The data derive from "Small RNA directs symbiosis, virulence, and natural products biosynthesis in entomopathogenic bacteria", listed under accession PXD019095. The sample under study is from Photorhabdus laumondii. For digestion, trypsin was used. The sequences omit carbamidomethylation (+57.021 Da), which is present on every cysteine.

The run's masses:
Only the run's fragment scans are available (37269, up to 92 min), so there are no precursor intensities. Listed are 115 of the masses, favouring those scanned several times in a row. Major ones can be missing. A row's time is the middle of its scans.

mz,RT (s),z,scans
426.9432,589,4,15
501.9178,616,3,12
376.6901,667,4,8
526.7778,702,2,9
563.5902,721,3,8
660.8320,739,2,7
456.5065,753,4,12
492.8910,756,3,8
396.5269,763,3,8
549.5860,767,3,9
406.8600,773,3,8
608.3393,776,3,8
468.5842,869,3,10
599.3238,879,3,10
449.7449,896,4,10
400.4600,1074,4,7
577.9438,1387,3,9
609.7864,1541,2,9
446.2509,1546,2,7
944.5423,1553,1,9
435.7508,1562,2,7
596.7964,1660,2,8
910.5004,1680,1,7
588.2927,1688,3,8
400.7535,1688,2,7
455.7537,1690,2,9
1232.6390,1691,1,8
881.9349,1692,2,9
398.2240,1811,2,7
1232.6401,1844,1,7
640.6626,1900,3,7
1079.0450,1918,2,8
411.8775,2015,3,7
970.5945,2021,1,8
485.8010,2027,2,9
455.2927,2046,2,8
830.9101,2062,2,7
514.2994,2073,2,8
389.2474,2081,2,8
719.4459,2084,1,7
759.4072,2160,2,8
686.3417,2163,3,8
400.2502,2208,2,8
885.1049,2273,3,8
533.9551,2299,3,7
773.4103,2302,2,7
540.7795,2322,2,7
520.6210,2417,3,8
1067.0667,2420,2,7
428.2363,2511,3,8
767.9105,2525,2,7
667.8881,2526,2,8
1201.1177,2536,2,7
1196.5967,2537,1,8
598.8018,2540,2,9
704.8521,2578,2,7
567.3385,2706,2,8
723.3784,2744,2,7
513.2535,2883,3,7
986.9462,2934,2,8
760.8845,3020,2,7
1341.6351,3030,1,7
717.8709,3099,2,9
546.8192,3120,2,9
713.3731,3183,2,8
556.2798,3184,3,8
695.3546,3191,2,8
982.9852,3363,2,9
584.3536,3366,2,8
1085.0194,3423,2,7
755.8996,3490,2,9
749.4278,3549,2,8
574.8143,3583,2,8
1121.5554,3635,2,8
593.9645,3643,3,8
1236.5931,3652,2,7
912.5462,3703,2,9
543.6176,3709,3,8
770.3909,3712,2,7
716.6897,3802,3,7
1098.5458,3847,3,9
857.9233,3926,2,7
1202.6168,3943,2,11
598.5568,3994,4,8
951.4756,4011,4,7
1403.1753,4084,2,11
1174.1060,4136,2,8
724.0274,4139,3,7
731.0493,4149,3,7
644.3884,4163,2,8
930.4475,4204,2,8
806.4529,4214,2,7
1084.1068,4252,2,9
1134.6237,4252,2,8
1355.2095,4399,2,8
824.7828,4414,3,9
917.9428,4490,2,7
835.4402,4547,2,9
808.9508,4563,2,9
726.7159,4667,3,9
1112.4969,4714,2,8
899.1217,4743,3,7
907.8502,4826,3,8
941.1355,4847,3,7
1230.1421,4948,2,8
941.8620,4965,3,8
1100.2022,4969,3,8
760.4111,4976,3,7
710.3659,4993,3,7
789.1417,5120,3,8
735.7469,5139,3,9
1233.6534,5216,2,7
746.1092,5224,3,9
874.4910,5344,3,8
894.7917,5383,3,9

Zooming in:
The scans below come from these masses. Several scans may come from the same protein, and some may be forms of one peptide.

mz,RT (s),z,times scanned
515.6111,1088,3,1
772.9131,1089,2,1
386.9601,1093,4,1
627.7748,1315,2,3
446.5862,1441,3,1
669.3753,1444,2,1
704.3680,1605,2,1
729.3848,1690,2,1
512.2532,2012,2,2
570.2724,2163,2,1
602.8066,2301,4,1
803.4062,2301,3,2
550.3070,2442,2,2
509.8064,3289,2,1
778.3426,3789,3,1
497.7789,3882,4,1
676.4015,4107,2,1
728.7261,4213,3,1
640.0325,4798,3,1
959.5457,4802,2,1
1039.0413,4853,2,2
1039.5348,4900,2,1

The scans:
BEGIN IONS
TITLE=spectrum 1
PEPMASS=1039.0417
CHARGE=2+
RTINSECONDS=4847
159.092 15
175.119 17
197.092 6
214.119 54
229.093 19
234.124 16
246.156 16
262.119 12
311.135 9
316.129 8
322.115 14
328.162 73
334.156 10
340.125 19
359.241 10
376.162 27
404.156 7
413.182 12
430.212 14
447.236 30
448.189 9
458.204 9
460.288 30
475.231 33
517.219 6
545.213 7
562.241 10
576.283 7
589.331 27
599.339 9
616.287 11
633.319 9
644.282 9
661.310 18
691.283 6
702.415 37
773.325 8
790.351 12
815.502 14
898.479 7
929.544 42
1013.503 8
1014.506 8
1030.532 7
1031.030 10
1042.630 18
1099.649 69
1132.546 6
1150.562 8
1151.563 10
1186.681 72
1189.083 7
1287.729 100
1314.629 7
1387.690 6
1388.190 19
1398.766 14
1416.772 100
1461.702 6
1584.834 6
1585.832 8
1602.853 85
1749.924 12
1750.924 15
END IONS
Top hit: VNNFWETSGLNILETLAR
Reliability: confident, 99%
From: Fatty acid metabolism regulator protein (fadR, Q7N3Z5)
Matched peaks: 175.119 [y1]; 246.156 [y2]; 359.241 [y3]; 460.288 [y4]; 589.331 [y5]; 702.415 [y6]; 815.502 [y7]; 929.544 [y8]; 1042.630 [y9]; 1099.649 [y10]; 1186.681 [y11]; 1287.729 [y12]; 1416.772 [y13]; 1602.853 [y14]; 1749.924 [y15]; 214.119 [b2]; 328.162 [b3]; 475.231 [b4]; 661.310 [b5]; 790.351 [b6]; 1398.766 [y13-H2O]; 1584.834 [y14-H2O]; 1585.832 [y14-NH3]; 197.092 [b2-NH3]; 311.135 [b3-NH3]; 458.204 [b4-NH3]; 644.282 [b5-NH3]; 773.325 [b6-NH3]; 447.236 [a4]; 633.319 [a5]; 1030.532 [p-NH3++]; 229.093 [internal NN]; 234.124 [internal NF-CO]; 262.119 [internal NF]; 316.129 [internal WE]; 334.156 [internal FW]; 376.162 [internal NNF]; 562.241 [internal NNFW]; 159.092 [imm(W)]; 1031.030 [p-NH3++ 13C]; 1750.924 [y15 13C]
Likely interfering peptide: DSHPMAVLCGVTGALAAFYHDALDVNNPR (3+, m/z 1037.83): 340.125 [b3]; 898.479 [y8]; 1013.503 [y9]; 1150.562 [y10]

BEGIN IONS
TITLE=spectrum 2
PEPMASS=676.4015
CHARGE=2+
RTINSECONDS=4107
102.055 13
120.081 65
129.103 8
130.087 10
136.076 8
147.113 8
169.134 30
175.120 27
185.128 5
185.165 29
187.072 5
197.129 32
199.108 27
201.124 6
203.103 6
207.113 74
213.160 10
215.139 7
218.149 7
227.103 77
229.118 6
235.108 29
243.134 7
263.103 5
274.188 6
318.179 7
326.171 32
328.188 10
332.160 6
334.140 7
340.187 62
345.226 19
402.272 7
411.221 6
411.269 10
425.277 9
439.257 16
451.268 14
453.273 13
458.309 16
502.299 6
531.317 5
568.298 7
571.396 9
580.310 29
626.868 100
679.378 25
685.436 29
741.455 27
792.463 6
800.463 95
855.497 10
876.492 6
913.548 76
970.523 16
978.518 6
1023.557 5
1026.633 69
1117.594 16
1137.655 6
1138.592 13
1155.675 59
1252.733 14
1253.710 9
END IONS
Top hit: VPELIDNLLAVR
Reliability: confident, 99%
From: Fatty acid metabolism regulator protein (fadR, Q7N3Z5)
Matched peaks: 175.120 [y1]; 274.188 [y2]; 345.226 [y3]; 458.309 [y4]; 571.396 [y5]; 685.436 [y6]; 800.463 [y7]; 913.548 [y8]; 1026.633 [y9]; 1155.675 [y10]; 1252.733 [y11]; 626.868 [y11++]; 197.129 [b2]; 326.171 [b3]; 439.257 [b4]; 1137.655 [y10-H2O]; 876.492 [b8-H2O]; 169.134 [a2]; 185.128 [internal LA]; 199.108 [internal PE-CO]; 201.124 [internal ID-CO]; 215.139 [internal EL-CO]; 227.103 [internal PE]; 229.118 [internal ID]; 243.134 [internal EL]; 340.187 [internal PEL]; 453.273 [internal PELI]; 568.298 [internal PELID]; 102.055 [imm(E)]
Likely interfering peptide: SFFDNPLEALAK (2+, m/z 676.35): 147.113 [y1]; 218.149 [y2]; 235.108 [b2]; 402.272 [y4]; 531.317 [y5]; 741.455 [y7]; 855.497 [y8]; 970.523 [y9]; 1117.594 [y10]

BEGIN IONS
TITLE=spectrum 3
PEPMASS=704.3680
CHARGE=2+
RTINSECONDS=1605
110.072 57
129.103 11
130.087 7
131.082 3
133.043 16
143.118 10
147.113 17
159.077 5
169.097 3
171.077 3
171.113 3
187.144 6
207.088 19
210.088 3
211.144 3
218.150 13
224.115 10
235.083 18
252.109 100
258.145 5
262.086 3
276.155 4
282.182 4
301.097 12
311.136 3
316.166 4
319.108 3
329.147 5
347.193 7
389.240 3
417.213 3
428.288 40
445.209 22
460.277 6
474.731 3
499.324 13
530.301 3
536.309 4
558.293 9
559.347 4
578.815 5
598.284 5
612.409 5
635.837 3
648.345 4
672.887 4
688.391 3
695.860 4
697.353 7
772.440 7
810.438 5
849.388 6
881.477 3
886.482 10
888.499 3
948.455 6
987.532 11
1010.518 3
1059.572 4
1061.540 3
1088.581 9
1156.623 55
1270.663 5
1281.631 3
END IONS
Top hit: HNPGNSLEVLAEK
Reliability: confident, 99%
From: Fatty acid metabolism regulator protein (fadR, Q7N3Z5)
Matched peaks: 147.113 [y1]; 276.155 [y2]; 347.193 [y3]; 460.277 [y4]; 559.347 [y5]; 688.391 [y6]; 888.499 [y8]; 1059.572 [y10]; 1156.623 [y11]; 578.815 [y11++]; 1270.663 [y12]; 635.837 [y12++]; 252.109 [b2]; 849.388 [b8]; 948.455 [b9]; 474.731 [b9++]; 1061.540 [b10]; 129.103 [y1-H2O]; 130.087 [y1-NH3]; 258.145 [y2-H2O]; 235.083 [b2-NH3]; 224.115 [a2]; 695.860 [p-NH3++]; 598.284 [internal PGNSLE]; 110.072 [imm(H)]

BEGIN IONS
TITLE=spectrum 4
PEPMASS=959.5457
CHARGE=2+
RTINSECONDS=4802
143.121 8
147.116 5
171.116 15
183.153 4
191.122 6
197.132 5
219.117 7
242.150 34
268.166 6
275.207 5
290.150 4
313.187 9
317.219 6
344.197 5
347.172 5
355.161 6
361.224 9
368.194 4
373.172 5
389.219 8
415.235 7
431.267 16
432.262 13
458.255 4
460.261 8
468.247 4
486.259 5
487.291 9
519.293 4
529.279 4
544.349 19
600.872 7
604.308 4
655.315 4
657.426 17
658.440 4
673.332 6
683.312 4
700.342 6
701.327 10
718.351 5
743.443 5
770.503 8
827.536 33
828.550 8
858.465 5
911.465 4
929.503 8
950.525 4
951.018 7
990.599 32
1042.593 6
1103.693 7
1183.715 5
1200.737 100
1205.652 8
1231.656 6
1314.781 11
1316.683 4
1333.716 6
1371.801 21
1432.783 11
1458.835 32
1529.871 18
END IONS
Top hit: GLAFASGNPIYGLIINGLK
Reliability: confident, 99%
From: Fatty acid metabolism regulator protein (fadR, Q7N3Z5)
Matched peaks: 317.219 [y3]; 431.267 [y4]; 544.349 [y5]; 657.426 [y6]; 827.536 [y8]; 990.599 [y9]; 1103.693 [y10]; 1200.737 [y11]; 600.872 [y11++]; 1314.781 [y12]; 1371.801 [y13]; 1458.835 [y14]; 1529.871 [y15]; 242.150 [b3]; 389.219 [b4]; 460.261 [b5]; 604.308 [b7]; 718.351 [b8]; 487.291 [y9-NH3++]; 1183.715 [y11-NH3]; 529.279 [b6-H2O]; 700.342 [b8-H2O]; 701.327 [b8-NH3]; 911.465 [b10-NH3]; 361.224 [a4]; 432.262 [a5]; 143.121 [internal GL-CO]; 171.116 [internal GL]; 191.122 [internal AF-CO]; 219.117 [internal AF]; 290.150 [internal AFA]; 658.440 [y6 13C]; 828.550 [y8 13C]

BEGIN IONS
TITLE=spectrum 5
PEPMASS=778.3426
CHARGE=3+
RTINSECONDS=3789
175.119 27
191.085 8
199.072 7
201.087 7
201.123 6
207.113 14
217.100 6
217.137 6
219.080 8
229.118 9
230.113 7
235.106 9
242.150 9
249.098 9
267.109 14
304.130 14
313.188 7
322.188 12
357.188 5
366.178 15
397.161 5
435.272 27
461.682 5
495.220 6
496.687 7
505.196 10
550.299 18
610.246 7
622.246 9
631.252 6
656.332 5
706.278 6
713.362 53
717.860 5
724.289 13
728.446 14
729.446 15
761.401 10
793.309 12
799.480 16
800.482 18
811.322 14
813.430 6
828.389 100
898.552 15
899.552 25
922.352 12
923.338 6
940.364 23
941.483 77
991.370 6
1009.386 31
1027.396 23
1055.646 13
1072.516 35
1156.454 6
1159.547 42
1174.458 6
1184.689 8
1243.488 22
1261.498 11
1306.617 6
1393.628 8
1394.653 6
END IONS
Top hit: EHVEDNSESFSMLDYDIFR
Reliability: confident, 99%
From: Fatty acid metabolism regulator protein (fadR, Q7N3Z5)
Matched peaks: 175.119 [y1]; 322.188 [y2]; 435.272 [y3]; 550.299 [y4]; 713.362 [y5]; 357.188 [y5++]; 828.389 [y6]; 1072.516 [y8]; 1159.547 [y9]; 1306.617 [y10]; 267.109 [b2]; 366.178 [b3]; 495.220 [b4]; 610.246 [b5]; 724.289 [b6]; 811.322 [b7]; 940.364 [b8]; 1027.396 [b9]; 1174.458 [b10]; 1261.498 [b11]; 631.252 [b11++]; 249.098 [b2-H2O]; 706.278 [b6-H2O]; 793.309 [b7-H2O]; 397.161 [b7-H2O++]; 922.352 [b8-H2O]; 923.338 [b8-NH3]; 461.682 [b8-H2O++]; 1009.386 [b9-H2O]; 505.196 [b9-H2O++]; 1156.454 [b10-H2O]; 1243.488 [b11-H2O]; 622.246 [b11-H2O++]; 191.085 [internal SM-CO]; 201.123 [internal VE-CO]; 207.113 [internal SF-CO]; 217.100 [internal SF-H2O]; 219.080 [internal SM]; 229.118 [internal VE]; 235.106 [internal SF]

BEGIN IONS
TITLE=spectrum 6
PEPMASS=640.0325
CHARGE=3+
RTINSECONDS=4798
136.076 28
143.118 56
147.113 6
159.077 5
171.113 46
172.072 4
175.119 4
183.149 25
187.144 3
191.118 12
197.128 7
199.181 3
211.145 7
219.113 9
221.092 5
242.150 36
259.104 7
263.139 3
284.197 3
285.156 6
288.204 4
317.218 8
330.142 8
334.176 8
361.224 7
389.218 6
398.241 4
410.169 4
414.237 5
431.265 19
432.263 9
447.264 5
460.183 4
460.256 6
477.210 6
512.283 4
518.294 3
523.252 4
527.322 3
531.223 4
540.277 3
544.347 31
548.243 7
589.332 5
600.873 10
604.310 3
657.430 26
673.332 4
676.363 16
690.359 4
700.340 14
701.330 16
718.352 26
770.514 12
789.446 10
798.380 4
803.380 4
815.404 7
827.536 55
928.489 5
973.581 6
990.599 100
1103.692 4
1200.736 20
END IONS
The same neutral mass as scan 4, at another charge and at about the same time. The peaks in common include that scan's y4, y5, y6, y8, y9, y10, y11 and y11++.
Top hit: GLAFASGNPIYGLIINGLK
Reliability: confident, 99%
From: Fatty acid metabolism regulator protein (fadR, Q7N3Z5)
Matched peaks: 147.113 [y1]; 317.218 [y3]; 431.265 [y4]; 544.347 [y5]; 657.430 [y6]; 770.514 [y7]; 827.536 [y8]; 990.599 [y9]; 1103.692 [y10]; 1200.736 [y11]; 600.873 [y11++]; 171.113 [b2]; 242.150 [b3]; 389.218 [b4]; 460.256 [b5]; 604.310 [b7]; 718.352 [b8]; 815.404 [b9]; 928.489 [b10]; 414.237 [y4-NH3]; 527.322 [y5-NH3]; 973.581 [y9-NH3]; 700.340 [b8-H2O]; 701.330 [b8-NH3]; 798.380 [b9-NH3]; 143.118 [a2]; 361.224 [a4]; 432.263 [a5]; 690.359 [a8]; 159.077 [internal AS]; 172.072 [internal GN]; 183.149 [internal PI-CO]; 191.118 [internal AF-CO]; 211.145 [internal PI]; 219.113 [internal AF]; 221.092 [internal YG]; 259.104 [internal SGN]; 284.197 [internal GLI]; 285.156 [internal ING]; 330.142 [internal ASGN]; 334.176 [internal IYG]; 398.241 [internal IING]; 447.264 [internal IYGL]; 136.076 [imm(Y)]

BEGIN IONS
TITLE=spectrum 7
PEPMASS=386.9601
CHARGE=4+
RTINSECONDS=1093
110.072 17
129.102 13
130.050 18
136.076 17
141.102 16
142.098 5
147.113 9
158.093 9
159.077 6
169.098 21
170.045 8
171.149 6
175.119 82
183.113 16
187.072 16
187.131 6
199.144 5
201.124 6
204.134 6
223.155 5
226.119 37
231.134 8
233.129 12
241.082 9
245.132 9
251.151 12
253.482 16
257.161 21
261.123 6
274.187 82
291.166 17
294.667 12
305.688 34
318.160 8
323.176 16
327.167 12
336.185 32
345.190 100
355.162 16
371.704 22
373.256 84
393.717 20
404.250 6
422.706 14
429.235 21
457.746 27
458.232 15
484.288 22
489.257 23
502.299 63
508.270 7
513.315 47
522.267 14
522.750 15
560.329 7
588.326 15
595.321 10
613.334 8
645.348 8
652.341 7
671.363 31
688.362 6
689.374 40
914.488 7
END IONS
Top hit: HLTHVTPAGEEVVR
Reliability: confident, 99%
From: HTH-type transcriptional regulator CysB (cysB, A0A6L9JN66)
Matched peaks: 175.119 [y1]; 274.187 [y2]; 373.256 [y3]; 187.131 [y3++]; 502.299 [y4]; 688.362 [y6]; 251.151 [b2]; 489.257 [b4]; 245.132 [b4++]; 588.326 [b5]; 294.667 [b5++]; 689.374 [b6]; 345.190 [b6++]; 393.717 [b7++]; 429.235 [b8++]; 914.488 [b9]; 457.746 [b9++]; 522.267 [b10++]; 158.093 [y1-NH3]; 257.161 [y2-NH3]; 484.288 [y4-H2O]; 613.334 [y5-H2O]; 671.363 [b6-H2O]; 336.185 [b6-H2O++]; 223.155 [a2]; 560.329 [a5]; 141.102 [internal PA-CO]; 159.077 [internal GE-CO]; 169.098 [internal PA]; 171.149 [internal VV-CO]; 183.113 [internal VT-H2O]; 187.072 [internal GE]; 199.144 [internal VV]; 201.124 [internal VT]; 226.119 [internal PAG]; 327.167 [internal TPAG]; 355.162 [internal PAGE]; 110.072 [imm(H)]

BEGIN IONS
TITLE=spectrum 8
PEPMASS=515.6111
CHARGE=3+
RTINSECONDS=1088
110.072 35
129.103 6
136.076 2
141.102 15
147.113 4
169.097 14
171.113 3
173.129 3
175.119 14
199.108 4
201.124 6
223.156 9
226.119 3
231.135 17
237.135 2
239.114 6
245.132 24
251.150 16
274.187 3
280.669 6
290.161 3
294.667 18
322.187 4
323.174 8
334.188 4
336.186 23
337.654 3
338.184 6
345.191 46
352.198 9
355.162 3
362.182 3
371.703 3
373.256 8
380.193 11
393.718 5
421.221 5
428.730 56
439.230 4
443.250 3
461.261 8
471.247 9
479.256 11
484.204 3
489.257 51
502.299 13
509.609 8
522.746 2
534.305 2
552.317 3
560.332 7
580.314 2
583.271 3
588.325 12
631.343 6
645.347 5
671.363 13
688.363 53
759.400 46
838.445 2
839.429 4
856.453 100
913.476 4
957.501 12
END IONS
Same neutral mass as scan 7, at another charge and at about the same time. The peaks in common include that scan's b5++, b6++, b7++, y1, y2, y3, y4 and y6.
Top hit: HLTHVTPAGEEVVR
Reliability: confident, 99%
From: HTH-type transcriptional regulator CysB (cysB, A0A6L9JN66)
Matched peaks: 175.119 [y1]; 274.187 [y2]; 373.256 [y3]; 502.299 [y4]; 631.343 [y5]; 688.363 [y6]; 759.400 [y7]; 856.453 [y8]; 428.730 [y8++]; 957.501 [y9]; 479.256 [y9++]; 251.150 [b2]; 352.198 [b3]; 489.257 [b4]; 245.132 [b4++]; 588.325 [b5]; 294.667 [b5++]; 345.191 [b6++]; 393.718 [b7++]; 838.445 [y8-H2O]; 334.188 [b3-H2O]; 471.247 [b4-H2O]; 671.363 [b6-H2O]; 336.186 [b6-H2O++]; 223.156 [a2]; 461.261 [a4]; 560.332 [a5]; 509.609 [p-H2O+++]; 141.102 [internal PA-CO]; 169.097 [internal PA]; 171.113 [internal TP-CO]; 173.129 [internal VT-CO]; 199.108 [internal TP]; 201.124 [internal VT]; 226.119 [internal PAG]; 237.135 [internal HV]; 239.114 [internal TH]; 338.184 [internal THV]; 355.162 [internal PAGE]; 439.230 [internal THVT]; 484.204 [internal PAGEE]; 583.271 [internal PAGEEV]; 110.072 [imm(H)]

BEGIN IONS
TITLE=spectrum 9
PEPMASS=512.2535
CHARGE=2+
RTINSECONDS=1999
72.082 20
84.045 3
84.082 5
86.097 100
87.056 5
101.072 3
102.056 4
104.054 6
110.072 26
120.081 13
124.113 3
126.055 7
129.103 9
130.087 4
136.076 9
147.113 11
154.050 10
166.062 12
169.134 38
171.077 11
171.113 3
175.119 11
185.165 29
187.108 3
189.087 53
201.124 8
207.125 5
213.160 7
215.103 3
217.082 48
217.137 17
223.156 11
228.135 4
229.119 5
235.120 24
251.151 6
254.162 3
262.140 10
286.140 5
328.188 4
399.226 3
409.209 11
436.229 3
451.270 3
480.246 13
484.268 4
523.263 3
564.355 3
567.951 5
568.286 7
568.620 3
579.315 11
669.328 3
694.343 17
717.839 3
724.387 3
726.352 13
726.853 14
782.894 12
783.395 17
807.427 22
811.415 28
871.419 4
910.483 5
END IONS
Top hit: SELDVAFDK
Reliability: confident, 99%
From: HTH-type transcriptional regulator CysB (cysB, A0A6L9JN66)
Matched peaks: 147.113 [y1]; 262.140 [y2]; 409.209 [y3]; 480.246 [y4]; 579.315 [y5]; 694.343 [y6]; 807.427 [y7]; 217.082 [b2]; 129.103 [y1-H2O]; 130.087 [y1-NH3]; 189.087 [a2]; 171.113 [internal VA]; 187.108 [internal DV-CO]; 201.124 [internal LD-CO]; 215.103 [internal DV]; 229.119 [internal LD]; 286.140 [internal DVA]; 328.188 [internal LDV]; 399.226 [internal LDVA]; 72.082 [imm(V)]; 84.045 [imm(E-H2O)]; 84.082 [imm(K-NH3)]; 86.097 [imm(L/I)]; 102.056 [imm(E)]; 120.081 [imm(F)]

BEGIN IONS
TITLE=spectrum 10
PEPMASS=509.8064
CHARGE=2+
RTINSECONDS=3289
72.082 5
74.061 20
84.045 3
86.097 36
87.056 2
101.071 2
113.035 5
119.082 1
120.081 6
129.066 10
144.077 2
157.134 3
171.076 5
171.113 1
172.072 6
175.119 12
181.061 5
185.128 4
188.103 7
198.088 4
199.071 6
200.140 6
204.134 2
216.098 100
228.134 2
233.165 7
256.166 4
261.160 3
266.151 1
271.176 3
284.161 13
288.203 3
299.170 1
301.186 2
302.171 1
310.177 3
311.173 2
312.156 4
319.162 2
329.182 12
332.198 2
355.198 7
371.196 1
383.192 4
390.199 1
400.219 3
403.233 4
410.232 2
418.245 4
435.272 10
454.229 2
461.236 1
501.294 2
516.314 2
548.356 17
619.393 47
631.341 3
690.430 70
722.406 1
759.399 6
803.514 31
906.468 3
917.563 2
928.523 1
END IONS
Top hit: TNIAAIFIR
Reliability: confident, 99%
From: Fatty acid metabolism regulator protein (fadR, Q7N3Z5)
Matched peaks: 175.119 [y1]; 288.203 [y2]; 435.272 [y3]; 548.356 [y4]; 619.393 [y5]; 690.430 [y6]; 803.514 [y7]; 917.563 [y8]; 216.098 [b2]; 329.182 [b3]; 400.219 [b4]; 271.176 [y2-NH3]; 418.245 [y3-NH3]; 198.088 [b2-H2O]; 199.071 [b2-NH3]; 311.173 [b3-H2O]; 312.156 [b3-NH3]; 383.192 [b4-NH3]; 454.229 [b5-NH3]; 74.061 [a1]; 188.103 [a2]; 301.186 [a3]; 501.294 [p-NH3++]; 157.134 [internal IA-CO]; 185.128 [internal IA]; 200.140 [internal NI-CO]; 228.134 [internal NI]; 233.165 [internal IF-CO]; 256.166 [internal IAA]; 261.160 [internal IF]; 299.170 [internal NIA]; 332.198 [internal AIF]; 403.233 [internal AAIF]; 86.097 [imm(L/I)]; 87.056 [imm(N)]; 120.081 [imm(F)]

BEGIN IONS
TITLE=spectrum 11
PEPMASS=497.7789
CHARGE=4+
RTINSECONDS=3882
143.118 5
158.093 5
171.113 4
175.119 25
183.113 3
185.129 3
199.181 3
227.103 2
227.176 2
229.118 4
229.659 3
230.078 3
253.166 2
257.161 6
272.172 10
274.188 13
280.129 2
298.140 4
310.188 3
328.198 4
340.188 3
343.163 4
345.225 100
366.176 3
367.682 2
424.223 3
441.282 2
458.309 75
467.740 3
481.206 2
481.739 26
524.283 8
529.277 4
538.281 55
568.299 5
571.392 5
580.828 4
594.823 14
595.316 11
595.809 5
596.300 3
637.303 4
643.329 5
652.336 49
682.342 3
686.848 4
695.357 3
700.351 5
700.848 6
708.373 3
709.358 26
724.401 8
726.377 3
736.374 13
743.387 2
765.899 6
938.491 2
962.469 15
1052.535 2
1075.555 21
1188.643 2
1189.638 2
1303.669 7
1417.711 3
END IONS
Relative to scan 2, this peptide measures about 636.30 Da heavier. The peaks in common include scan 2's y1, y2, y3, y4 and y5. Moved by the same mass: that scan's b3 to 962.469 (b8 here), b4 to 1075.555 (b9 here).
Top hit: LDHDRVPELIDNLLAVR
Reliability: confident, 99%
From: Fatty acid metabolism regulator protein (fadR, Q7N3Z5)
Matched peaks: 175.119 [y1]; 274.188 [y2]; 345.225 [y3]; 458.309 [y4]; 229.659 [y4++]; 571.392 [y5]; 229.118 [b2]; 366.176 [b3]; 481.206 [b4]; 637.303 [b5]; 736.374 [b6]; 962.469 [b8]; 481.739 [b8++]; 1075.555 [b9]; 538.281 [b9++]; 1188.643 [b10]; 594.823 [b10++]; 1303.669 [b11]; 652.336 [b11++]; 1417.711 [b12]; 709.358 [b12++]; 765.899 [b13++]; 158.093 [y1-NH3]; 257.161 [y2-NH3]; 328.198 [y3-NH3]; 441.282 [y4-NH3]; 529.277 [b9-H2O++]; 643.329 [b11-H2O++]; 700.351 [b12-H2O++]; 700.848 [b12-NH3++]; 708.373 [a6]; 143.118 [internal AV-CO]; 171.113 [internal AV]; 185.129 [internal LA]; 199.181 [internal LI-CO]; 227.103 [internal PE]; 227.176 [internal LI]; 230.078 [internal DN]; 340.188 [internal PEL]; 343.163 [internal IDN]; 568.299 [internal PELID]; 682.342 [internal PELIDN]; 595.316 [b10++ 13C]; 595.809 [b10++ 13C2]; 1189.638 [b10 13C]

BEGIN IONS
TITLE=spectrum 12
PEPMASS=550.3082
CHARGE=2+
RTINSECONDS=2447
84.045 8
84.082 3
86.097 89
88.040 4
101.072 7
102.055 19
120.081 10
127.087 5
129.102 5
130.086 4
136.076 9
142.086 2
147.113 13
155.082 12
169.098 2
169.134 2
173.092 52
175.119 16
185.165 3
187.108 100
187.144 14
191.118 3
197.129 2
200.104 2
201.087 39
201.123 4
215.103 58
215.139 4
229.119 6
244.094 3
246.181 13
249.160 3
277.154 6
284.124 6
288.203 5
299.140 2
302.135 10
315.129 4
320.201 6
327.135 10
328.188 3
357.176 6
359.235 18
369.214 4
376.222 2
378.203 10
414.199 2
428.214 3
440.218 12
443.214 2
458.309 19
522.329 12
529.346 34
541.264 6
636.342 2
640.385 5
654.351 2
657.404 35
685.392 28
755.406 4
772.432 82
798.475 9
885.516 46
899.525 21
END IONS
Top hit: DVIDQAVALR
Reliability: confident, 99%
From: HTH-type transcriptional regulator CysB (cysB, A0A6L9JN66)
Matched peaks: 175.119 [y1]; 288.203 [y2]; 458.309 [y4]; 529.346 [y5]; 657.404 [y6]; 772.432 [y7]; 885.516 [y8]; 215.103 [b2]; 328.188 [b3]; 443.214 [b4]; 640.385 [y6-NH3]; 755.406 [y7-NH3]; 378.203 [y7-NH3++]; 88.040 [a1]; 187.108 [a2]; 200.104 [internal QA]; 201.123 [internal ID-CO]; 229.119 [internal ID]; 244.094 [internal DQ]; 315.129 [internal DQA]; 357.176 [internal IDQ]; 414.199 [internal DQAV]; 428.214 [internal IDQA]; 84.045 [imm(Q-NH3)]; 86.097 [imm(L/I)]; 101.072 [imm(Q)]
Likely interfering peptide: AETLYYIVK (2+, m/z 550.31): 147.113 [y1]; 201.087 [b2]; 246.181 [y2]; 302.135 [b3]; 522.329 [y4]; 685.392 [y5]; 798.475 [y6]; 899.525 [y7]

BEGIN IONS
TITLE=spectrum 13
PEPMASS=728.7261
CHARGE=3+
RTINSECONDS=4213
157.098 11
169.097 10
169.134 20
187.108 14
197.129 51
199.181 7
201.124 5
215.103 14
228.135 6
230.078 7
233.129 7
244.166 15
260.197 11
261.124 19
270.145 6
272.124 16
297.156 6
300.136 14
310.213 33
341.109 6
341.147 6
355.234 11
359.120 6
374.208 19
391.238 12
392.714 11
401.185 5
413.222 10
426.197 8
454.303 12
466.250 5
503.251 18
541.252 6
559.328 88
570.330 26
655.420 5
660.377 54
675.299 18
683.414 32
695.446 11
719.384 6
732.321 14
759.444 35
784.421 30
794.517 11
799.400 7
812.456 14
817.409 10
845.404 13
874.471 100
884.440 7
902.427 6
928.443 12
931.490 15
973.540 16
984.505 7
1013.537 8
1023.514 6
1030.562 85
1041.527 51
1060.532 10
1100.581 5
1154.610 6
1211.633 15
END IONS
Top hit: no confident match

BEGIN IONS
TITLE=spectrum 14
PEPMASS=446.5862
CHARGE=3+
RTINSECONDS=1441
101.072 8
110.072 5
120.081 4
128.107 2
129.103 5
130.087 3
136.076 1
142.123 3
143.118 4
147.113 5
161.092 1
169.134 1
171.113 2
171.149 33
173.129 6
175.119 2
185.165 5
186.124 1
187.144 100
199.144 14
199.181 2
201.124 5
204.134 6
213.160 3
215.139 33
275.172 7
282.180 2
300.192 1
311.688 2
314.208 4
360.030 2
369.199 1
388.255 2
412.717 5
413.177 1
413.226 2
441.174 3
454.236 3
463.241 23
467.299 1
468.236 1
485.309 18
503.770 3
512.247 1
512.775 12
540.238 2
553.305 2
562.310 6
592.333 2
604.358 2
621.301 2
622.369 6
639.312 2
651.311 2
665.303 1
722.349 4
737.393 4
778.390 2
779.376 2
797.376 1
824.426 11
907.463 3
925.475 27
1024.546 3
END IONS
Top hit: TLVVTSDHPLAGK
Reliability: confident, 99%
From: HTH-type transcriptional regulator CysB (cysB, A0A6L9JN66)
Matched peaks: 147.113 [y1]; 204.134 [y2]; 275.172 [y3]; 388.255 [y4]; 485.309 [y5]; 622.369 [y6]; 311.688 [y6++]; 737.393 [y7]; 369.199 [y7++]; 824.426 [y8]; 412.717 [y8++]; 925.475 [y9]; 463.241 [y9++]; 1024.546 [y10]; 512.775 [y10++]; 562.310 [y11++]; 215.139 [b2]; 314.208 [b3]; 129.103 [y1-H2O]; 130.087 [y1-NH3]; 186.124 [y2-H2O]; 907.463 [y9-H2O]; 454.236 [y9-H2O++]; 503.770 [y10-H2O++]; 553.305 [y11-H2O++]; 187.144 [a2]; 171.149 [internal VV-CO]; 173.129 [internal VT-CO]; 185.165 [internal LV-CO]; 199.144 [internal VV]; 201.124 [internal VT]; 213.160 [internal LV]; 282.180 [internal PLA]; 300.192 [internal VVT]; 441.174 [internal TSDH]; 110.072 [imm(H)]; 413.226 [y8++ 13C]

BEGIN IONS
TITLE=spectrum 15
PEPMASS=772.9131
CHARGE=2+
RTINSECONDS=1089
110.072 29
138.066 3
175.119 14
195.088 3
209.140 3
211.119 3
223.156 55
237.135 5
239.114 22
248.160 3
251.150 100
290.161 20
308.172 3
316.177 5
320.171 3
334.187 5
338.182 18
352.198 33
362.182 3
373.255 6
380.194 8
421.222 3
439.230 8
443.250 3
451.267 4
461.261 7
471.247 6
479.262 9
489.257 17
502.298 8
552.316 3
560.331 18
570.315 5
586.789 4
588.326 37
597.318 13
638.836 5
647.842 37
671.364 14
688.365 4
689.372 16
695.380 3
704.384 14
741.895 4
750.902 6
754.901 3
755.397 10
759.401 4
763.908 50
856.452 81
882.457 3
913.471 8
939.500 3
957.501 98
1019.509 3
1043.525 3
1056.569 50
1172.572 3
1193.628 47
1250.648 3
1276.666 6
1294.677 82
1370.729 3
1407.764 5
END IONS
The same neutral mass as scan 8, in a different charge state and at about the same time. Recurring here: scan 8's b5, y1, y3, y4, y6, y7, y8 and y9.
Top hit: HLTHVTPAGEEVVR
Reliability: confident, 99%
From: HTH-type transcriptional regulator CysB (cysB, A0A6L9JN66)
Matched peaks: 175.119 [y1]; 373.255 [y3]; 502.298 [y4]; 688.365 [y6]; 759.401 [y7]; 856.452 [y8]; 957.501 [y9]; 1056.569 [y10]; 1193.628 [y11]; 597.318 [y11++]; 1294.677 [y12]; 647.842 [y12++]; 1407.764 [y13]; 704.384 [y13++]; 251.150 [b2]; 352.198 [b3]; 489.257 [b4]; 588.326 [b5]; 689.372 [b6]; 1043.525 [b10]; 1172.572 [b11]; 586.789 [b11++]; 1276.666 [y12-H2O]; 638.836 [y12-H2O++]; 695.380 [y13-H2O++]; 334.187 [b3-H2O]; 471.247 [b4-H2O]; 570.315 [b5-H2O]; 671.364 [b6-H2O]; 223.156 [a2]; 461.261 [a4]; 560.331 [a5]; 763.908 [p-H2O++]; 209.140 [internal HV-CO]; 211.119 [internal TH-CO]; 237.135 [internal HV]; 239.114 [internal TH]; 320.171 [internal THV-H2O]; 338.182 [internal THV]; 439.230 [internal THVT]; 451.267 [internal LTHV]; 110.072 [imm(H)]

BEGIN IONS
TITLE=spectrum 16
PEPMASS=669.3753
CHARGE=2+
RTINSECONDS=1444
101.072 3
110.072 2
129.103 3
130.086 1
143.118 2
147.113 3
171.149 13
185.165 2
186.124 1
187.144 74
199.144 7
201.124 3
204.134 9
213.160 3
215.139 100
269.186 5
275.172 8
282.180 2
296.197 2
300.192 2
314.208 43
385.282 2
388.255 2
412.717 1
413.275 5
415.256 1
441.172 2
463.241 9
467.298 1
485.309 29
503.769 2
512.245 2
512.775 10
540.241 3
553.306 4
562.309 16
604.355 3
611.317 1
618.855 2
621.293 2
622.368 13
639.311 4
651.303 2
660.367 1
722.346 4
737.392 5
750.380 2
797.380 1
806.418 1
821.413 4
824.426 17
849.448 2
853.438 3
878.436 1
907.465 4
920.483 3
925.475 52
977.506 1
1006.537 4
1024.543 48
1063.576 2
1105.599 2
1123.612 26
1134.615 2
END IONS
Same neutral mass as scan 14, in a different charge state and at about the same time. Shared peaks include that scan's y7, y8, y8++, y9, y9++, y10, y10++ and y11++.
Top hit: TLVVTSDHPLAGK
Reliability: confident, 99%
From: HTH-type transcriptional regulator CysB (cysB, A0A6L9JN66)
Matched peaks: 147.113 [y1]; 204.134 [y2]; 275.172 [y3]; 388.255 [y4]; 485.309 [y5]; 622.368 [y6]; 737.392 [y7]; 824.426 [y8]; 412.717 [y8++]; 925.475 [y9]; 463.241 [y9++]; 1024.543 [y10]; 512.775 [y10++]; 1123.612 [y11]; 562.309 [y11++]; 618.855 [y12++]; 215.139 [b2]; 314.208 [b3]; 413.275 [b4]; 853.438 [b8]; 1063.576 [b10]; 1134.615 [b11]; 129.103 [y1-H2O]; 130.086 [y1-NH3]; 186.124 [y2-H2O]; 806.418 [y8-H2O]; 907.465 [y9-H2O]; 1006.537 [y10-H2O]; 503.769 [y10-H2O++]; 1105.599 [y11-H2O]; 553.306 [y11-H2O++]; 296.197 [b3-H2O]; 187.144 [a2]; 385.282 [a4]; 660.367 [p-H2O++]; 171.149 [internal VV-CO]; 185.165 [internal LV-CO]; 199.144 [internal VV]; 201.124 [internal VT]; 213.160 [internal LV]; 282.180 [internal PLA]; 300.192 [internal VVT]; 441.172 [internal TSDH]; 110.072 [imm(H)]

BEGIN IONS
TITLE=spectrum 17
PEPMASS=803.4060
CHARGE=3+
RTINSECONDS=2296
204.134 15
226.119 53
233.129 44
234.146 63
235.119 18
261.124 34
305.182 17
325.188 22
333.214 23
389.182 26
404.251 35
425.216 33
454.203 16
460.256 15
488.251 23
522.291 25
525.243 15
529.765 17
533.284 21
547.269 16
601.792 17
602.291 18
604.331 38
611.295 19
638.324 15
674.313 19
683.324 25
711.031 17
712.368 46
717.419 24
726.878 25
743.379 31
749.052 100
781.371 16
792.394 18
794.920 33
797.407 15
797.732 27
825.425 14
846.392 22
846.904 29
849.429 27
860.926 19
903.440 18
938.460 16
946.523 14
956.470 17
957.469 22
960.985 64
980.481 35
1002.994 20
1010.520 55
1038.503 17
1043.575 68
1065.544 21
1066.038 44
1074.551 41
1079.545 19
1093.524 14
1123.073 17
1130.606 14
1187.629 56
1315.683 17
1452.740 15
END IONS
Top hit: YPQVSLHMHQGSPTQIAEAVSK
Reliability: confident, 99%
From: HTH-type transcriptional regulator CysB (cysB, A0A6L9JN66)
Matched peaks: 234.146 [y2]; 333.214 [y3]; 404.251 [y4]; 604.331 [y6]; 717.419 [y7]; 946.523 [y9]; 1043.575 [y10]; 522.291 [y10++]; 1130.606 [y11]; 1187.629 [y12]; 1315.683 [y13]; 1452.740 [y14]; 726.878 [y14++]; 792.394 [y15++]; 860.926 [y16++]; 960.985 [y18++]; 1010.520 [y19++]; 1074.551 [y20++]; 1123.073 [y21++]; 749.052 [y21+++]; 261.124 [b2]; 389.182 [b3]; 488.251 [b4]; 825.425 [b7]; 956.470 [b8]; 1093.524 [b9]; 547.269 [b9++]; 611.295 [b10++]; 683.324 [b12++]; 938.460 [b17++]; 1002.994 [b18++]; 1038.503 [b19++]; 1065.544 [y20-H2O++]; 1066.038 [y20-NH3++]; 602.291 [b10-H2O++]; 674.313 [b12-H2O++]; 233.129 [a2]; 460.256 [a4]; 797.407 [p-H2O+++]; 797.732 [p-NH3+++]; 226.119 [internal PQ]; 325.188 [internal PQV]

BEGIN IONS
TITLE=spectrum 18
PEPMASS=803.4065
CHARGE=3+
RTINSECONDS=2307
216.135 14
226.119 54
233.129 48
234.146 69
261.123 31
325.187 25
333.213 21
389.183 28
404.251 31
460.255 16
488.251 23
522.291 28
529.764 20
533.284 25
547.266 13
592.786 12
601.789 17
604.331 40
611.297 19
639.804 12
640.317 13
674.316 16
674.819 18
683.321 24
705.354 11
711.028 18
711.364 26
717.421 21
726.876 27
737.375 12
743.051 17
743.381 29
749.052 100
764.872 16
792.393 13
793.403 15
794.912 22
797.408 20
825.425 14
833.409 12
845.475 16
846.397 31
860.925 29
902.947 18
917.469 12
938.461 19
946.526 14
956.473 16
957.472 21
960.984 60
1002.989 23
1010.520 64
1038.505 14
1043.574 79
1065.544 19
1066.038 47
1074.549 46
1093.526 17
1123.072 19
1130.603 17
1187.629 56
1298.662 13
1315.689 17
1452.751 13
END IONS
The same precursor as scan 17 and at about the same time. Shared peaks include scan 17's y14++, y15++, y16++, y18++, y19++, y20++, y21++ and y21+++.
Top hit: YPQVSLHMHQGSPTQIAEAVSK
Reliability: confident, 99%
From: HTH-type transcriptional regulator CysB (cysB, A0A6L9JN66)
Matched peaks: 234.146 [y2]; 333.213 [y3]; 404.251 [y4]; 604.331 [y6]; 717.421 [y7]; 845.475 [y8]; 946.526 [y9]; 1043.574 [y10]; 522.291 [y10++]; 1130.603 [y11]; 1187.629 [y12]; 1315.689 [y13]; 1452.751 [y14]; 726.876 [y14++]; 792.393 [y15++]; 860.925 [y16++]; 917.469 [y17++]; 960.984 [y18++]; 1010.520 [y19++]; 1074.549 [y20++]; 1123.072 [y21++]; 749.052 [y21+++]; 261.123 [b2]; 389.183 [b3]; 488.251 [b4]; 825.425 [b7]; 956.473 [b8]; 1093.526 [b9]; 547.266 [b9++]; 611.297 [b10++]; 639.804 [b11++]; 683.321 [b12++]; 846.397 [b15++]; 902.947 [b16++]; 938.461 [b17++]; 1002.989 [b18++]; 1038.505 [b19++]; 216.135 [y2-H2O]; 1298.662 [y13-NH3]; 1065.544 [y20-H2O++]; 1066.038 [y20-NH3++]; 674.316 [b12-H2O++]; 233.129 [a2]; 460.255 [a4]; 797.408 [p-H2O+++]; 226.119 [internal PQ]; 325.187 [internal PQV]; 640.317 [b11++ 13C]; 674.819 [b12-H2O++ 13C]

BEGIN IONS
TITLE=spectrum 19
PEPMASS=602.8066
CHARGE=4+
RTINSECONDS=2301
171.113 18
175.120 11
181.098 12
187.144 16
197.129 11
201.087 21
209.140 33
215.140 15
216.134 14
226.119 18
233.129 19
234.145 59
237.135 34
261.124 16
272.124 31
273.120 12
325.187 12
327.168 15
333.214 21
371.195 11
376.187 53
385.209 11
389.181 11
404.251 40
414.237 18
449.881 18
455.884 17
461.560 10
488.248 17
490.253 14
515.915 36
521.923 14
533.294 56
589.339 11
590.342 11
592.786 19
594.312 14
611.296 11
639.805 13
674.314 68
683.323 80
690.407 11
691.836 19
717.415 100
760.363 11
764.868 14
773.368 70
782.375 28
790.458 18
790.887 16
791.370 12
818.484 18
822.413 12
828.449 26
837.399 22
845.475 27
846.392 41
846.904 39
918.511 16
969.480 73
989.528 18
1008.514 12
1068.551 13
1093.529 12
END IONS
The same neutral mass as scan 18, at another charge and at about the same time. The peaks in common include that scan's b10++, b11++, b12++, y2, y3, y4, y7 and y8.
Top hit: YPQVSLHMHQGSPTQIAEAVSK
Reliability: confident, 99%
From: HTH-type transcriptional regulator CysB (cysB, A0A6L9JN66)
Matched peaks: 234.145 [y2]; 333.214 [y3]; 404.251 [y4]; 533.294 [y5]; 717.415 [y7]; 845.475 [y8]; 594.312 [y12++]; 261.124 [b2]; 389.181 [b3]; 488.248 [b4]; 1093.529 [b9]; 611.296 [b10++]; 639.805 [b11++]; 683.323 [b12++]; 455.884 [b12+++]; 782.375 [b14++]; 521.923 [b14+++]; 216.134 [y2-H2O]; 828.449 [y8-NH3]; 414.237 [y8-H2O++]; 674.314 [b12-H2O++]; 773.368 [b14-H2O++]; 837.399 [b15-H2O++]; 233.129 [a2]; 171.113 [internal AV]; 201.087 [internal AE]; 226.119 [internal PQ]; 272.124 [internal AEA]; 273.120 [internal QGS]; 325.187 [internal PQV]; 327.168 [internal PTQ]; 371.195 [internal AEAV]; 385.209 [internal IAEA]

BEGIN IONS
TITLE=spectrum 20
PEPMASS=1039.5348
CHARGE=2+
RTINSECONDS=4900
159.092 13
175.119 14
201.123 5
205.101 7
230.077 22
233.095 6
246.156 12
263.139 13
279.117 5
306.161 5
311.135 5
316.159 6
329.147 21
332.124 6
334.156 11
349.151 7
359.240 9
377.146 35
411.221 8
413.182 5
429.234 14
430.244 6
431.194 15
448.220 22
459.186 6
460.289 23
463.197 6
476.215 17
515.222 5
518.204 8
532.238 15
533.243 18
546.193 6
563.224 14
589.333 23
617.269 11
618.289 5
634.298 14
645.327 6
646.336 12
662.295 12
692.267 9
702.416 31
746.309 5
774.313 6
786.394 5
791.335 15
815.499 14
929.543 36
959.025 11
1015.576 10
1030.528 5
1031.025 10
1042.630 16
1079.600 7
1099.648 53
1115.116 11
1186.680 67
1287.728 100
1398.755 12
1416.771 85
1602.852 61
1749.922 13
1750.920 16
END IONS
Relative to scan 1, this peptide measures about 0.99 Da heavier. Recurring here: scan 1's y8, y9, y10, y11, y12, y13, y14 and y15. Moved by the same mass: scan 1's b3 to 329.147, b4 to 476.215, b5 to 662.295, b6 to 791.335.
Top hit: VN[Deamidated]NFWETSGLNILETLAR
Reliability: fairly confident, 90%
Not ruled out: VNN[Deamidated]FWETSGLNILETLAR [doubtful, 5%]
The fragments leave the site open.
From: Fatty acid metabolism regulator protein (fadR, Q7N3Z5)
Matched peaks (best match): 175.119 [y1]; 246.156 [y2]; 359.240 [y3]; 460.289 [y4]; 589.333 [y5]; 702.416 [y6]; 815.499 [y7]; 929.543 [y8]; 1042.630 [y9]; 1099.648 [y10]; 1186.680 [y11]; 1287.728 [y12]; 1416.771 [y13]; 1602.852 [y14]; 1749.922 [y15]; 329.147 [b3]; 476.215 [b4]; 662.295 [b5]; 791.335 [b6]; 1398.755 [y13-H2O]; 311.135 [b3-H2O]; 459.186 [b4-NH3]; 774.313 [b6-NH3]; 448.220 [a4]; 634.298 [a5]; 1030.528 [p-H2O++]; 1031.025 [p-NH3++]; 230.077 [internal N[Deamidated]N]; 306.161 [internal FW-CO]; 334.156 [internal FW]; 377.146 [internal N[Deamidated]NF]; 463.197 [internal FWE]; 563.224 [internal N[Deamidated]NFW]; 159.092 [imm(W)]; 1750.920 [y15 13C]

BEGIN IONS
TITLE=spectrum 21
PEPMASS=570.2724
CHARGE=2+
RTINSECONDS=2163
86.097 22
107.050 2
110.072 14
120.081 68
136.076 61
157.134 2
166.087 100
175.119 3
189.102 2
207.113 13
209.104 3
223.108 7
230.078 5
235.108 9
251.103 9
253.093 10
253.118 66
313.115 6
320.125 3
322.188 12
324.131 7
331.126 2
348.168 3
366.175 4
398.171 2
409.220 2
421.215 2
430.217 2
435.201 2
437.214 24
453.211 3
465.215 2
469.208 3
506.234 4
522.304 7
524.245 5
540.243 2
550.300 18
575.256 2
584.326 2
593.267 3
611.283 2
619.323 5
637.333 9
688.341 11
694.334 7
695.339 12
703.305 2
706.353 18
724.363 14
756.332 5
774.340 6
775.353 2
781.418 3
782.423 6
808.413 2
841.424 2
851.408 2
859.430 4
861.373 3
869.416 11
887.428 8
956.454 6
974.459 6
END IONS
Top hit: no reliable match

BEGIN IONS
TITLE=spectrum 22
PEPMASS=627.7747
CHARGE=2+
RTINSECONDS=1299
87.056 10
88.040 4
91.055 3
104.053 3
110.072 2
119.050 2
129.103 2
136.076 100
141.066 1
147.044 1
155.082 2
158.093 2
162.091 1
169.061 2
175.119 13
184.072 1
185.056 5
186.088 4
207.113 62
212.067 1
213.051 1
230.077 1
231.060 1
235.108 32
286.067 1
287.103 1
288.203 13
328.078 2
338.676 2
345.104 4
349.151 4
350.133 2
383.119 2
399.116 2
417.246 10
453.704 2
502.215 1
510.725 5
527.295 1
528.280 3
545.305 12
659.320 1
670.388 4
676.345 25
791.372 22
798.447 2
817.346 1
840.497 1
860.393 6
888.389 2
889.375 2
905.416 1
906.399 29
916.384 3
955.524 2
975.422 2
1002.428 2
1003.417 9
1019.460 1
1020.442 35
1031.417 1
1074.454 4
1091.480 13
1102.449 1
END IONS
Top hit: no peptide assigned
Several fragments fit a peptide of similar m/z: YANNDMQELR (2+, m/z 627.28): 175.119 [y1]; 235.108 [b2]; 288.203 [y2]; 349.151 [b3]; 417.246 [y3]; 545.305 [y4]; 676.345 [y5]; 791.372 [y6]; 905.416 [y7]; 1019.460 [y8]

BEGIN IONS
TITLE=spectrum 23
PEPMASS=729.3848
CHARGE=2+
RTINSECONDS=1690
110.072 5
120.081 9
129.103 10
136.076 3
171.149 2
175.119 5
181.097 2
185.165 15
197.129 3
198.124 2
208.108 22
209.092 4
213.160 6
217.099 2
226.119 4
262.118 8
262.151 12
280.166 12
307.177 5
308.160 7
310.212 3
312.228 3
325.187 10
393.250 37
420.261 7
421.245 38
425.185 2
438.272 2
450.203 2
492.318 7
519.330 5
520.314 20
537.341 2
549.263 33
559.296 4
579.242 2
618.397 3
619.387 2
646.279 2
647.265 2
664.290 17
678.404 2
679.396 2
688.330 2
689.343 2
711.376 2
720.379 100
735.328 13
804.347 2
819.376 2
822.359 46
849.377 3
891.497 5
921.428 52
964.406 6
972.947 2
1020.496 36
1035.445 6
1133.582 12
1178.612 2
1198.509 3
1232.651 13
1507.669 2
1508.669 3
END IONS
Top hit: no confident match

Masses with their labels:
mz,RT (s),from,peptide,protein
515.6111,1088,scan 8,HLTHVTPAGEEVVR,cysB
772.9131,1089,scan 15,HLTHVTPAGEEVVR,cysB
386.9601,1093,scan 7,HLTHVTPAGEEVVR,cysB
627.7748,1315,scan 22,no label,-
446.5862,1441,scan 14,TLVVTSDHPLAGK,cysB
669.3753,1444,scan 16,TLVVTSDHPLAGK,cysB
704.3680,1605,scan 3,HNPGNSLEVLAEK,fadR
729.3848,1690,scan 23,no label,-
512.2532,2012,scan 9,SELDVAFDK,cysB
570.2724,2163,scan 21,no label,-
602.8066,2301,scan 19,YPQVSLHMHQGSPTQIAEAVSK,cysB
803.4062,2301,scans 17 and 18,YPQVSLHMHQGSPTQIAEAVSK,cysB
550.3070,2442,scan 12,DVIDQAVALR,cysB
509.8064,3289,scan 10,TNIAAIFIR,fadR
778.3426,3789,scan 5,EHVEDNSESFSMLDYDIFR,fadR
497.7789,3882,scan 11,LDHDRVPELIDNLLAVR,fadR
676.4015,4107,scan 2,VPELIDNLLAVR,fadR
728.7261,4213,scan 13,no label,-
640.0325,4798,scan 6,GLAFASGNPIYGLIINGLK,fadR
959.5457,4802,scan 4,GLAFASGNPIYGLIINGLK,fadR
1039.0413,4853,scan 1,VNNFWETSGLNILETLAR,fadR
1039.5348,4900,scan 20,VN[Deamidated]NFWETSGLNILETLAR (site uncertain),fadR

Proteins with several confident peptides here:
- Scans 1, 2, 3, 4, 5, 6, 10, 11 and 20: 7 peptides of Fatty acid metabolism regulator protein (fadR, Q7N3Z5). These scans cover residues 71-114 and 119-169 of its 239 residues.
- Scans 7, 8, 9, 12, 14, 15, 16, 17, 18 and 19: 5 peptides of HTH-type transcriptional regulator CysB (cysB, A0A6L9JN66). These scans cover residues 55-68, 119-140, 169-181, 205-213 and 298-307 of its 324 residues.